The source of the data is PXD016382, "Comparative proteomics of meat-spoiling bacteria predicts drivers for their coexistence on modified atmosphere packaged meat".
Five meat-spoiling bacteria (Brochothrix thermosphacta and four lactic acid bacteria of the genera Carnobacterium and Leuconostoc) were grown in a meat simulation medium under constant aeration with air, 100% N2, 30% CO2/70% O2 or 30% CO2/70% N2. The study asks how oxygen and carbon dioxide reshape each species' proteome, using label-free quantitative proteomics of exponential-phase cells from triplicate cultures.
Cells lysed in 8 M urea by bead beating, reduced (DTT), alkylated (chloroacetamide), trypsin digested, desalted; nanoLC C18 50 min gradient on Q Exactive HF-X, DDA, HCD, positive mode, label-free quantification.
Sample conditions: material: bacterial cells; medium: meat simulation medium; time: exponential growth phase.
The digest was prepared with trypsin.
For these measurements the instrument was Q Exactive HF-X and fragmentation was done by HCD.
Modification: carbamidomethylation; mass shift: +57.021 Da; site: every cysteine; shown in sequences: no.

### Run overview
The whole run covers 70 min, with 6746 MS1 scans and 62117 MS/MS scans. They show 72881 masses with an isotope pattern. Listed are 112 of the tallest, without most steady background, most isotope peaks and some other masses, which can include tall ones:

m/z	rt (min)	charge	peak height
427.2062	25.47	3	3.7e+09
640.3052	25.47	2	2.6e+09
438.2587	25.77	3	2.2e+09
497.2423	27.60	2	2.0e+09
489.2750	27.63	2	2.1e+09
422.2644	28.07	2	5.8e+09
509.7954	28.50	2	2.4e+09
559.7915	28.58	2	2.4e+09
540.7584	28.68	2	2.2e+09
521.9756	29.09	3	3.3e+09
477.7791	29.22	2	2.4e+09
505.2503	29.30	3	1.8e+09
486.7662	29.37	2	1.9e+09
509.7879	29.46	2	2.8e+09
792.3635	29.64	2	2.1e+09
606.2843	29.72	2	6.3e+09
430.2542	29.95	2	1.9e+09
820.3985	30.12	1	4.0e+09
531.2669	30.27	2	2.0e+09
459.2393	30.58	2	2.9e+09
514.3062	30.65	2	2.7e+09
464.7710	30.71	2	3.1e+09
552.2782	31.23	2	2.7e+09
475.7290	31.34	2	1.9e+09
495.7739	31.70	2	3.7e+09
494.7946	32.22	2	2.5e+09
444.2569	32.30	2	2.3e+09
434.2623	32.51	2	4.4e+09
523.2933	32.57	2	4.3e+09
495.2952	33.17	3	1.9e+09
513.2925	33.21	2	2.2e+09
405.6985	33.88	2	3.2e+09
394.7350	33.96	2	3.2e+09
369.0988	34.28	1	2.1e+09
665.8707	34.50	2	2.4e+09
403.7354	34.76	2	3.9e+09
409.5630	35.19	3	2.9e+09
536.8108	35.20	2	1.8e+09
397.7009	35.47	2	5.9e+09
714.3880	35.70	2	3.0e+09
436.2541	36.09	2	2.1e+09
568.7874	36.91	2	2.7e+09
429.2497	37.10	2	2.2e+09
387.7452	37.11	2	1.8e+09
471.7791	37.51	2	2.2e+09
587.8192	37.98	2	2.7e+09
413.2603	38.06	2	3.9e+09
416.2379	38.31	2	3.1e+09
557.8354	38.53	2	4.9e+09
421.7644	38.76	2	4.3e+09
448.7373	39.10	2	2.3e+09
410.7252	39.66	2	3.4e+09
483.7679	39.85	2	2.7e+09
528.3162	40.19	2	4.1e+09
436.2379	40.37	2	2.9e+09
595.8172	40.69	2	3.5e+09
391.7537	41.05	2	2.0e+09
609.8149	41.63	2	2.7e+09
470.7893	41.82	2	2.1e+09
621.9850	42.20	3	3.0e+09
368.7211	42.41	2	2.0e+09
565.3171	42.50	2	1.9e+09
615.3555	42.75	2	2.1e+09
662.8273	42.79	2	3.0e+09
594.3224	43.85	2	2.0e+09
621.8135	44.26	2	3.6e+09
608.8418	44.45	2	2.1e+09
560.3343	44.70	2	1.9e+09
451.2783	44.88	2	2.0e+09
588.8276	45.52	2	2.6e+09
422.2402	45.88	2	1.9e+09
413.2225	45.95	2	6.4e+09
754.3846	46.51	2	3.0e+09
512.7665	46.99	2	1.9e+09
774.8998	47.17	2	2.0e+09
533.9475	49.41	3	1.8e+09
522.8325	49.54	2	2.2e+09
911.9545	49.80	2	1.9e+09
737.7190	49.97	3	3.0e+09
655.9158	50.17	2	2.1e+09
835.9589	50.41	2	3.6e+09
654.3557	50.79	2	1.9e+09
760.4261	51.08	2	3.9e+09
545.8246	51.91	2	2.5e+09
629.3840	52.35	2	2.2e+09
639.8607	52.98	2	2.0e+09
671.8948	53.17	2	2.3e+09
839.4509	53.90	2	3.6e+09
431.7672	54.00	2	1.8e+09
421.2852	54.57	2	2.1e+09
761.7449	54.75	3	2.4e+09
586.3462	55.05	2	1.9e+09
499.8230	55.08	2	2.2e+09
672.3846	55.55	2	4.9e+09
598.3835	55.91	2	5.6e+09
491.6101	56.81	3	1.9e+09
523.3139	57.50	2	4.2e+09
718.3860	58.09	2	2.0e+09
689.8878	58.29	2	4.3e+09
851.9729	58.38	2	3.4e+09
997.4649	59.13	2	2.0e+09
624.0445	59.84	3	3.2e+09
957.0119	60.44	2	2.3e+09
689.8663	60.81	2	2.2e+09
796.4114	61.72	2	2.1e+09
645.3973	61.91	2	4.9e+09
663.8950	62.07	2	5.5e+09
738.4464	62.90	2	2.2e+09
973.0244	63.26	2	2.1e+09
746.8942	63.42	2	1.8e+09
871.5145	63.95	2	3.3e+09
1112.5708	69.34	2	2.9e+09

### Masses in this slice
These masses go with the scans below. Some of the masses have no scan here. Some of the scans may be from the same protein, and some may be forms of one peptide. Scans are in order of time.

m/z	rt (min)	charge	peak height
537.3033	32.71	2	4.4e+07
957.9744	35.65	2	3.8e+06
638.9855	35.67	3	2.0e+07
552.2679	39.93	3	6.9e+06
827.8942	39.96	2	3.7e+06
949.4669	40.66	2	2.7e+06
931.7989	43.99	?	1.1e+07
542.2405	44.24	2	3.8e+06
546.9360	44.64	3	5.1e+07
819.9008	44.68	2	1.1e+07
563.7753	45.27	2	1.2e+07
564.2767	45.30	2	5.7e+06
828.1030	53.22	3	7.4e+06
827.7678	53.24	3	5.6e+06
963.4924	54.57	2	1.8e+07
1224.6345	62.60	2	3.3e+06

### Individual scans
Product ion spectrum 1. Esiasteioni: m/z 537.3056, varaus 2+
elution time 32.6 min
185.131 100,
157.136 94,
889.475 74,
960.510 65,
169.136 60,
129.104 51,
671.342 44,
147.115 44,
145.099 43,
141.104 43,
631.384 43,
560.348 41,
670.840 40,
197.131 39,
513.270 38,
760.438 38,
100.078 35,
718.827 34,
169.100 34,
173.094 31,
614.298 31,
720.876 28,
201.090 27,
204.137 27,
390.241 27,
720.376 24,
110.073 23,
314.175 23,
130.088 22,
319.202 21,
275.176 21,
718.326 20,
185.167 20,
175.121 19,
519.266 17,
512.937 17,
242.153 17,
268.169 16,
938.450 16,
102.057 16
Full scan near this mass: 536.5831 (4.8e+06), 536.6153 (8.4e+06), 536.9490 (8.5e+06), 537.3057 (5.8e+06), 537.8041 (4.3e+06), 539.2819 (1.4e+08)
Fragment annotation:
| m/z | ion |
|---|---|
| 102.057 | imm. E |
| 129.104 | y1-H2O |
| 130.088 | y1-NH3 |
| 147.115 | y1 |
| 157.136 | a2 |
| 185.131 | b2 |
| 242.153 | int AGL |
| 314.175 | b3 |
| 319.202 | y3 |
| 390.241 | y4 |
| 560.348 | y6 |
| 631.384 | y7 |
| 760.438 | y8 |
| 889.475 | y9 |
| 960.510 | y10 |
Best hit: IAEEAGLATAK
Conf.: 0.99

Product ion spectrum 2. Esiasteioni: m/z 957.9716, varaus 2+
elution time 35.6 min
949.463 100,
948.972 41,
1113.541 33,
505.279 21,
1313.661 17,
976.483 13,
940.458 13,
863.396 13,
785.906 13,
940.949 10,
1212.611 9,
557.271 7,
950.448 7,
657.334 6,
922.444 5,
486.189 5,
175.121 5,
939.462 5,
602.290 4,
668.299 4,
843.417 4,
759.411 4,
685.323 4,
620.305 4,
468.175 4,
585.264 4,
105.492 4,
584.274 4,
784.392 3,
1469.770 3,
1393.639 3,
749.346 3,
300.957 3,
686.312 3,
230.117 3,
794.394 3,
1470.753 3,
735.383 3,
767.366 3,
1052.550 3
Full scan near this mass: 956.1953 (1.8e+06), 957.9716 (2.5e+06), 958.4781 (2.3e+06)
Fragment annotation:
| m/z | ion |
|---|---|
| 175.121 | y1 |
| 230.117 | b2 |
| 486.189 | b5-NH3 |
| 505.279 | y5 |
| 557.271 | y10(2+) |
| 584.274 | b6-H2O |
| 585.264 | b6-NH3 |
| 602.290 | b6 |
| 620.305 | y6 |
| 657.334 | y12(2+) |
| 685.323 | b7-H2O |
| 686.312 | b7-NH3 |
| 735.383 | y14(2+) |
| 749.346 | y7 |
| 784.392 | b8-H2O |
| 785.906 | y15(2+) |
| 843.417 | y16(2+) |
| 863.396 | y8 |
| 922.444 | b9-NH3 |
| 939.462 | b9 |
| 948.972 | parent-H2O(2+) |
| 949.463 | parent-NH3(2+) |
| 976.483 | y9 |
| 1052.550 | b10 |
| 1113.541 | y10 |
| 1212.611 | y11 |
| 1313.661 | y12 |
| 1393.639 | b13-NH3 |
Best hit: QTDTGVTVHLNEDGTTAR
Conf.: 0.99

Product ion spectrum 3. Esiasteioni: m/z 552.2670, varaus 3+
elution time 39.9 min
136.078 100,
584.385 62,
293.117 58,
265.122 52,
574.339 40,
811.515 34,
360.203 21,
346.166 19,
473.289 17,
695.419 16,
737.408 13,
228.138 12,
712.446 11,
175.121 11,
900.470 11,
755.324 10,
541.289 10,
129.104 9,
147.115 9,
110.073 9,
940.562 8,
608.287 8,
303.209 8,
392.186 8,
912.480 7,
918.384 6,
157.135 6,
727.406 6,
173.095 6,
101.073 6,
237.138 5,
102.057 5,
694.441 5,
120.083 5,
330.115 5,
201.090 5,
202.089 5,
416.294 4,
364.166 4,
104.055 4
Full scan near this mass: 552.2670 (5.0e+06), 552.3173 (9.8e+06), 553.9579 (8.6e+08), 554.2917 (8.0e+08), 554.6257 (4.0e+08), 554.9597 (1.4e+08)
Fragment annotation:
| m/z | ion |
|---|---|
| 101.073 | imm. Q |
| 104.055 | imm. M |
| 110.073 | imm. H |
| 136.078 | imm. Y |
| 175.121 | y1 |
| 360.203 | y3 |
| 473.289 | y4 |
| 574.339 | y5 |
| 608.287 | b6 |
| 737.408 | y6 |
| 755.324 | b7 |
| 900.470 | y7 |
| 918.384 | b8 |
Best hit: GQHDGLM[Oxidation]YYTIGQR
Conf.: 0.99

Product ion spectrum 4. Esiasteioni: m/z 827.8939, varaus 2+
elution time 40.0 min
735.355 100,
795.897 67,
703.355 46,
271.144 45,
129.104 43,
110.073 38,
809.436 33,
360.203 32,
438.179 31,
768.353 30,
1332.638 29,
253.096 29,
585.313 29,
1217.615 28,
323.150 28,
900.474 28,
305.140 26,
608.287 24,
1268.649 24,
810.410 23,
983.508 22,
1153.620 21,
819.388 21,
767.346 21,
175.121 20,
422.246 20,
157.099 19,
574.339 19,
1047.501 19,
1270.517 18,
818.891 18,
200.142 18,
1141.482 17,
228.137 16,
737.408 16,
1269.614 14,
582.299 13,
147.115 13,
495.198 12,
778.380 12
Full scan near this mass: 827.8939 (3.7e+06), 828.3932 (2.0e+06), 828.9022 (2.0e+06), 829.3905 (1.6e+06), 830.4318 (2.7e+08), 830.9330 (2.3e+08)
The same neutral mass as scan 3, in a different charge state and at about the same time. Recurring here: scan 3's b6, y1, y3, y5, y6 and y7.
Fragment annotation:
| m/z | ion |
|---|---|
| 110.073 | imm. H |
| 175.121 | y1 |
| 253.096 | int HD |
| 305.140 | b3-H2O |
| 323.150 | b3 |
| 360.203 | y3 |
| 438.179 | b4 |
| 495.198 | b5 |
| 574.339 | y5 |
| 608.287 | b6 |
| 703.355 | y12-CH4SO(2+) |
| 735.355 | y12(2+) |
| 737.408 | y6 |
| 795.897 | parent-CH4SO(2+) |
| 818.891 | parent-H2O(2+) |
| 819.388 | parent-NH3(2+) |
| 900.474 | y7 |
| 983.508 | y8-CH4SO |
| 1047.501 | y8 |
| 1153.620 | y10-CH4SO |
| 1217.615 | y10 |
| 1268.649 | y11-CH4SO |
| 1332.638 | y11 |
Best hit: GQHDGLM[Oxidation]YYTIGQR
Conf.: 0.99

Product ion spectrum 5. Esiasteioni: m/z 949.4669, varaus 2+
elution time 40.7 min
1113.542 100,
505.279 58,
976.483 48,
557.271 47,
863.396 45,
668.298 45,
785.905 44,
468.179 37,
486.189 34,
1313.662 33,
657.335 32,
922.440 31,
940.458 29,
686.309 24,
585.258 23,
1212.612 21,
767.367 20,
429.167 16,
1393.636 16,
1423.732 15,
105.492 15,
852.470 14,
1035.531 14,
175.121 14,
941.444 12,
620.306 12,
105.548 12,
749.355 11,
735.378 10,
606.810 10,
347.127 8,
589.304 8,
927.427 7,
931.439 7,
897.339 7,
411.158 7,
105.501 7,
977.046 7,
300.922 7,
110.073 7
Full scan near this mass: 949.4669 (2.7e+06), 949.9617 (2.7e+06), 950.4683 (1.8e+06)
Relative to scan 2, the neutral mass is about 17.01 Da lighter. The peaks in common include that scan's y9, y10, y10(2+), y11, y12, y12(2+), y14(2+) and y15(2+). Moved by the same mass: that scan's b9 to 922.440, b10 to 1035.531.
Fragment annotation:
| m/z | ion |
|---|---|
| 110.073 | imm. H |
| 175.121 | y1 |
| 411.158 | b4-H2O |
| 429.167 | b4 |
| 468.179 | b5-H2O |
| 486.189 | b5 |
| 505.279 | y5 |
| 557.271 | y10(2+) |
| 585.258 | b6 |
| 606.810 | y11(2+) |
| 620.306 | y6 |
| 657.335 | y12(2+) |
| 668.298 | b7-H2O |
| 686.309 | b7 |
| 735.378 | y14(2+) |
| 749.355 | y7 |
| 767.367 | b8-H2O |
| 785.905 | y15(2+) |
| 863.396 | y8 |
| 922.440 | b9 |
| 940.458 | parent-H2O(2+) |
| 976.483 | y9 |
| 1035.531 | b10 |
| 1113.542 | y10 |
| 1212.612 | y11 |
| 1313.662 | y12 |
| 1393.636 | b13 |
Best hit: [Gln->pyro-Glu]-QTDTGVTVHLNEDGTTAR
Conf.: 0.90

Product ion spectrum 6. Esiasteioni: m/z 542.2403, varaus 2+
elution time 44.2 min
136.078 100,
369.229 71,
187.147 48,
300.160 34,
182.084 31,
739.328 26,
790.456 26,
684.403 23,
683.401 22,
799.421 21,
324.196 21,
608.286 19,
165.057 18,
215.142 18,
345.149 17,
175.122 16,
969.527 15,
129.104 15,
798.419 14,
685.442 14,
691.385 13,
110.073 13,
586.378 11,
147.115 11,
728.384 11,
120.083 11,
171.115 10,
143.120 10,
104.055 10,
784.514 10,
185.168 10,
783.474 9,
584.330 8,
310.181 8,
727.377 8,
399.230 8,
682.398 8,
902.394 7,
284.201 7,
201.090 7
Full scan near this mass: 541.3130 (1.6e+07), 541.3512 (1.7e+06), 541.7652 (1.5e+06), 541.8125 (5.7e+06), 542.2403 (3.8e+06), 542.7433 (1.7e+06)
Fragment annotation:
| m/z | ion |
|---|---|
| 104.055 | imm. M |
| 110.073 | imm. H |
| 136.078 | imm. Y |
| 182.084 | y1 |
| 345.149 | y2 |
| 608.286 | b6 |
| 739.328 | b7 |
| 902.394 | b8 |
Best hit: GQHDGLMYY
Conf.: 0.60
Other possibilities: none of these [0.40]

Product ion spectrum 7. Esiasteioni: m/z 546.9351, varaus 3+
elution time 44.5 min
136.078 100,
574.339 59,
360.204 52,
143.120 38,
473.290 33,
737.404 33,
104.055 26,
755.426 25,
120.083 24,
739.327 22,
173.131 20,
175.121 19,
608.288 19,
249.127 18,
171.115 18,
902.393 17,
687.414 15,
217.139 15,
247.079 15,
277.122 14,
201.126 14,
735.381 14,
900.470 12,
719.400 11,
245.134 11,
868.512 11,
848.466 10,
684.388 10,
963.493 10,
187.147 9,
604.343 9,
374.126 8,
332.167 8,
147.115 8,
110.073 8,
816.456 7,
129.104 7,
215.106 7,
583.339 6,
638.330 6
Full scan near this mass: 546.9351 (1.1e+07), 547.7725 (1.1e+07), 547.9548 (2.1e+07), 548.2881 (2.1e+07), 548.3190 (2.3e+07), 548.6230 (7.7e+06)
Compared with scan 4, this peptide measures about 15.99 Da lighter. Recurring here: scan 4's b6, y1, y3, y5, y6 and y7.
Fragment annotation:
| m/z | ion |
|---|---|
| 104.055 | imm. M |
| 110.073 | imm. H |
| 136.078 | imm. Y |
| 143.120 | int GL-CO |
| 171.115 | int GL |
| 175.121 | y1 |
| 217.139 | int LM-CO |
| 245.134 | int LM |
| 360.204 | y3 |
| 473.290 | y4 |
| 574.339 | y5 |
| 608.288 | b6 |
| 719.400 | y6-H2O |
| 737.404 | y6 |
| 739.327 | b7 |
| 900.470 | y7 |
| 902.393 | b8 |
Best hit: GQHDGLMYYTIGQR
Conf.: 0.99

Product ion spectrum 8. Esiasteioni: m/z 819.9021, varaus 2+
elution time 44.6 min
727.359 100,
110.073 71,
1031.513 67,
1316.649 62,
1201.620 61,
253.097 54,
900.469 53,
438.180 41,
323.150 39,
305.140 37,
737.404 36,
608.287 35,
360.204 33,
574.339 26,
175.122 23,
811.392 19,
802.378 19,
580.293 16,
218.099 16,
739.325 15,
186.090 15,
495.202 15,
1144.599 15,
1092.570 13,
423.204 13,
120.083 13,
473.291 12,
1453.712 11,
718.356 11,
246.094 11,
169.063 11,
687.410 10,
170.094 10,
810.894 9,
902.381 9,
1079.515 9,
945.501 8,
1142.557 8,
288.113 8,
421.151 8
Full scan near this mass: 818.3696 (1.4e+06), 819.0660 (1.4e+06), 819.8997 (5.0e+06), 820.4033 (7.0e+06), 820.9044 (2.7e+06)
The same neutral mass as scan 7, at another charge and at about the same time. Recurring here: that scan's b6, b7, y1, y3, y4, y5, y6 and y7.
Fragment annotation:
| m/z | ion |
|---|---|
| 110.073 | imm. H |
| 169.063 | b2-NH3 |
| 175.122 | y1 |
| 186.090 | b2 |
| 253.097 | int HD |
| 305.140 | b3-H2O |
| 323.150 | b3 |
| 360.204 | y3 |
| 421.151 | b4-NH3 |
| 423.204 | int HDGL |
| 438.180 | b4 |
| 473.291 | y4 |
| 495.202 | b5 |
| 574.339 | y5 |
| 580.293 | a6 |
| 608.287 | b6 |
| 718.356 | y12-H2O(2+) |
| 727.359 | y12(2+) |
| 737.404 | y6 |
| 739.325 | b7 |
| 810.894 | parent-H2O(2+) |
| 811.392 | parent-NH3(2+) |
| 900.469 | y7 |
| 1031.513 | y8 |
| 1144.599 | y9 |
| 1201.620 | y10 |
| 1316.649 | y11 |
| 1453.712 | y12 |
Best hit: GQHDGLMYYTIGQR
Conf.: 0.99

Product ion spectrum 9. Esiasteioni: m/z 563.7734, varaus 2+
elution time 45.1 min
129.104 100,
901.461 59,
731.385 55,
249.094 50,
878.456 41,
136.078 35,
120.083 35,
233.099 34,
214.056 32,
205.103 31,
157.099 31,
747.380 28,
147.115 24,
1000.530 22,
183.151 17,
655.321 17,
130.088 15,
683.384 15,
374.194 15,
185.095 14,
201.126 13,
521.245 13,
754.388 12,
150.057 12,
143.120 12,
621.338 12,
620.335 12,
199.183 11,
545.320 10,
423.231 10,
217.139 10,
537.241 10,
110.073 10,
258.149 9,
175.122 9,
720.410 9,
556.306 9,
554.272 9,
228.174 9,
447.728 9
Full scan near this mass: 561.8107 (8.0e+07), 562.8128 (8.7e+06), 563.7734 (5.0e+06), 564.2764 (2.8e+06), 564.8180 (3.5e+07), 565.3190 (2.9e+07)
Fragment annotation:
| m/z | ion |
|---|---|
| 120.083 | imm. F |
| 129.104 | y1-H2O |
| 130.088 | y1-NH3 |
| 147.115 | y1 |
| 185.095 | b2-CH4SO |
| 249.094 | b2 |
| 258.149 | y2-H2O |
| 521.245 | y5 |
| 731.385 | y7 |
| 878.456 | y8 |
Best hit: TM[Oxidation]FPLGGMEK
Conf.: 0.85
Other possibilities: none of these [0.15]

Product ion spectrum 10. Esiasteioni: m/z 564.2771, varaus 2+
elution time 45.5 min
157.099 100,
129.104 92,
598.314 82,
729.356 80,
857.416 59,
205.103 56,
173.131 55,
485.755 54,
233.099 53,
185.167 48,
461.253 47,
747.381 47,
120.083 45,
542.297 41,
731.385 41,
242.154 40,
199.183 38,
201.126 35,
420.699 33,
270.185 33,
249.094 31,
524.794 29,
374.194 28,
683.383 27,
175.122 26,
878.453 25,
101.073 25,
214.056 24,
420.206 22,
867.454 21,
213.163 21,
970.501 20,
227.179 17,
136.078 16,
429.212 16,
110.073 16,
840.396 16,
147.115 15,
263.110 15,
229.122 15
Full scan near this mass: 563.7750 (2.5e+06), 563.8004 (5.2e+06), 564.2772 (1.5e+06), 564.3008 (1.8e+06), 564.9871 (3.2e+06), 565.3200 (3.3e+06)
Fragment annotation:
| m/z | ion |
|---|---|
| 120.083 | imm. F |
| 147.115 | y1 |
| 205.103 | a2 |
| 233.099 | b2 |
| 374.194 | y7(2+) |
| 729.356 | y7-H2O |
| 747.381 | y7 |
Best hit: TMFPLGGM[Oxidation]EK selected as M+1
Conf.: 0.25
Other possibilities: TM[Oxidation]FPLGGMEK selected as M+1 [0.05]; none of these [0.70]
These differ only in where the modification sits.

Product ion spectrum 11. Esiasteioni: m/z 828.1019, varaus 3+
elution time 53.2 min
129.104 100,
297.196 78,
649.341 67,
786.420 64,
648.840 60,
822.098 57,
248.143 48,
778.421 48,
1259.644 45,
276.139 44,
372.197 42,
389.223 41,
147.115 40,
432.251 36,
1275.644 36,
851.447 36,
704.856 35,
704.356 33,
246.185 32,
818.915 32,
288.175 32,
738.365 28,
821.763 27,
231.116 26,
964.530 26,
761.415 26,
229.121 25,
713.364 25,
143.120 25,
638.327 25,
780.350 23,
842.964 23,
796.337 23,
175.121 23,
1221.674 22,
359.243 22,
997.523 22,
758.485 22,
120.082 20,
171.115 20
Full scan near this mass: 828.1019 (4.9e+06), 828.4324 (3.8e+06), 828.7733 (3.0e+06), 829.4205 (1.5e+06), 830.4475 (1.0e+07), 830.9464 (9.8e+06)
Fragment annotation:
| m/z | ion |
|---|---|
| 120.082 | imm. F |
| 129.104 | y1-H2O |
| 147.115 | y1 |
| 246.185 | y2 |
| 248.143 | a2 |
| 276.139 | b2 |
| 297.196 | int PAK |
| 372.197 | b3-NH3 |
| 389.223 | b3 |
| 432.251 | y4 |
| 638.327 | y12(2+) |
| 761.415 | y7 |
| 780.350 | b6-NH3 |
| 786.420 | y15(2+) |
| 821.763 | parent-H2O(3+) |
| 822.098 | parent-NH3(3+) |
| 842.964 | y16(2+) |
| 1275.644 | y12 |
Best hit: QFLMNYLPAKPGNM[Oxidation]VTIDGEVK selected as M+1
Conf.: 0.75
Other possibilities: QFLMNYLPAKP[Oxidation]GNMVTIDGEVK selected as M+1 [0.10]
These differ only in where the modification sits.

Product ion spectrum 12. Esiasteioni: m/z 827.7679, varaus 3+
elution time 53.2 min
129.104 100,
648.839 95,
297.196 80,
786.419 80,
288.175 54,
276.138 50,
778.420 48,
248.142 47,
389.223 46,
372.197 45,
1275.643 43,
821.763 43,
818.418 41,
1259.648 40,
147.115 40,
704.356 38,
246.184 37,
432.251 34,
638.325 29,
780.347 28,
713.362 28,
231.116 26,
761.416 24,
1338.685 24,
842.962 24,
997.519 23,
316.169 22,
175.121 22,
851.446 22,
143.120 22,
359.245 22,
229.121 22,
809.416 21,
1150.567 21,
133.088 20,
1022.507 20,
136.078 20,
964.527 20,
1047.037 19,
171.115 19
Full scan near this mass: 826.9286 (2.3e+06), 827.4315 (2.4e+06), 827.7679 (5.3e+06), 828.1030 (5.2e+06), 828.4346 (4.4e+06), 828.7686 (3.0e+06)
Fragment annotation:
| m/z | ion |
|---|---|
| 129.104 | y1-H2O |
| 136.078 | imm. Y |
| 147.115 | y1 |
| 229.121 | int ID |
| 246.184 | y2 |
| 248.142 | a2 |
| 276.138 | b2 |
| 297.196 | int PAK |
| 372.197 | b3-NH3 |
| 389.223 | b3 |
| 432.251 | y4 |
| 638.325 | y12(2+) |
| 761.416 | y7 |
| 780.347 | b6-NH3 |
| 786.419 | y15(2+) |
| 821.763 | parent-H2O(3+) |
| 842.962 | y16(2+) |
| 1047.037 | y19(2+) |
| 1275.643 | y12 |
Best hit: QFLMNYLPAKPGNM[Oxidation]VTIDGEVK
Conf.: 0.90

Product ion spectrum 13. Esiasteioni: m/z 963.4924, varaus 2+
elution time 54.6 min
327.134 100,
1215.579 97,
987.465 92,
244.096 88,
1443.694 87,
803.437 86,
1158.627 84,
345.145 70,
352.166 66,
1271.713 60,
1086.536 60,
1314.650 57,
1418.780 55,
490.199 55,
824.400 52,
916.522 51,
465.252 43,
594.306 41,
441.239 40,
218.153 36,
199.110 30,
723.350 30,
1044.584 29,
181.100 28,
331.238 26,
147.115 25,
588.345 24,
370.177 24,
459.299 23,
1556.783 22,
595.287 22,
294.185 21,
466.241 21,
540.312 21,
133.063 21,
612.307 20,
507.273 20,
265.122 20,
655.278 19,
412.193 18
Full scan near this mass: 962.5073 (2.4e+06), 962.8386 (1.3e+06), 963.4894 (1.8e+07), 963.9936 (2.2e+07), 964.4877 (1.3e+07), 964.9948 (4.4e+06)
Fragment annotation:
| m/z | ion |
|---|---|
| 147.115 | y1 |
| 218.153 | y2 |
| 244.096 | b2 |
| 265.122 | int TY |
| 327.134 | b3-H2O |
| 331.238 | y3 |
| 345.145 | b3 |
| 412.193 | int TYF |
| 459.299 | y4 |
| 490.199 | b4-H2O |
| 588.345 | y5 |
| 655.278 | b5 |
| 803.437 | y7 |
| 916.522 | y8 |
| 1044.584 | y9 |
| 1158.627 | y10 |
| 1271.713 | y11 |
| 1418.780 | y12 |
Best hit: DQTYFLNQLSQEQLAK
Conf.: 0.90
Looks chimeric with: GNPTIEVEVYTESGAFGR [z=2] - b4 370.177, y5 507.273, y6 594.306, b6 612.307, y7 723.350, y8 824.400, y9 987.465, y10 1086.536, y11 1215.579, y12 1314.650, y13 1443.694, y14 1556.783

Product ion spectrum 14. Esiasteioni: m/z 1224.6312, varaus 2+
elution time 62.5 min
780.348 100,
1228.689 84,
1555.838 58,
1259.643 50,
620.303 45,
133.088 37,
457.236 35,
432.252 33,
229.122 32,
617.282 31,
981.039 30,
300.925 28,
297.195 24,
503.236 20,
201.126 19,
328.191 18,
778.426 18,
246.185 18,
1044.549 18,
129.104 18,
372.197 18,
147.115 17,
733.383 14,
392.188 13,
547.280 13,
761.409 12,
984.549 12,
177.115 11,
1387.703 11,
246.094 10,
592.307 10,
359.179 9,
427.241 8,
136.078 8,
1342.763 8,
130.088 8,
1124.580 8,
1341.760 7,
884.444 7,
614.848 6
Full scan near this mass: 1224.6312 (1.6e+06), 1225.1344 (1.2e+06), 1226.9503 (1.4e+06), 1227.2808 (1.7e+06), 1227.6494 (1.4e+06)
Against scan 12, the neutral mass is about 33.03 Da lighter. Recurring here: scan 12's y1, y2, y4 and y7.
Fragment annotation:
| m/z | ion |
|---|---|
| 129.104 | y1-H2O |
| 130.088 | y1-NH3 |
| 136.078 | imm. Y |
| 147.115 | y1 |
| 201.126 | int VT |
| 229.122 | int ID |
| 246.094 | int MN |
| 246.185 | y2 |
| 297.195 | int PAK |
| 359.179 | int LMN |
| 372.197 | b3 |
| 432.252 | y4 |
| 503.236 | b4 |
| 547.280 | y5 |
| 617.282 | b5 |
| 761.409 | y7 |
| 778.426 | y15(2+) |
| 780.348 | b6 |
| 1259.643 | y12 |
| 1555.838 | y15 |
Best hit: [Gln->pyro-Glu]-QFLMNYLPAKPGNMVTIDGEVK
Conf.: 0.99

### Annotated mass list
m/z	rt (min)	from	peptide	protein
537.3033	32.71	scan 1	IAEEAGLATAK	mnmA
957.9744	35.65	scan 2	QTDTGVTVHLNEDGTTAR	mnmA
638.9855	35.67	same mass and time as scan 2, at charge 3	QTDTGVTVHLNEDGTTAR	mnmA
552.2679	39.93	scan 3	GQHDGLM[Oxidation]YYTIGQR	mnmA
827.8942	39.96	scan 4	GQHDGLM[Oxidation]YYTIGQR	mnmA
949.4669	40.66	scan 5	[Gln->pyro-Glu]-QTDTGVTVHLNEDGTTAR	mnmA
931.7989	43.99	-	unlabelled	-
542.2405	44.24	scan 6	GQHDGLMYY (uncertain)	mnmA, if the peptide is right
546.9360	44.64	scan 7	GQHDGLMYYTIGQR	mnmA
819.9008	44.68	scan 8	GQHDGLMYYTIGQR	mnmA
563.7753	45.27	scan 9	TM[Oxidation]FPLGGMEK	mnmA
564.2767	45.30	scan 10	TMFPLGGM[Oxidation]EK selected as M+1 (only a guess)	mnmA, if the peptide is right
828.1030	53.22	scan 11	QFLMNYLPAKPGNM[Oxidation]VTIDGEVK selected as M+1 (site uncertain)	mnmA
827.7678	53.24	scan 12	QFLMNYLPAKPGNM[Oxidation]VTIDGEVK	mnmA
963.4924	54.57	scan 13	DQTYFLNQLSQEQLAK	mnmA
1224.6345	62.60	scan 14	[Gln->pyro-Glu]-QFLMNYLPAKPGNMVTIDGEVK	mnmA

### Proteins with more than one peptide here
- Scans 1, 2, 3, 4, 5, 7, 8, 9, 11, 12, 13 and 14: 6 peptides of tRNA-specific 2-thiouridylase MnmA (mnmA, A0A5F0N084). These scans cover residues 155-180, 186-196, 213-248 and 318-335 of its 378 residues. Scans 6 and 10 may belong here too.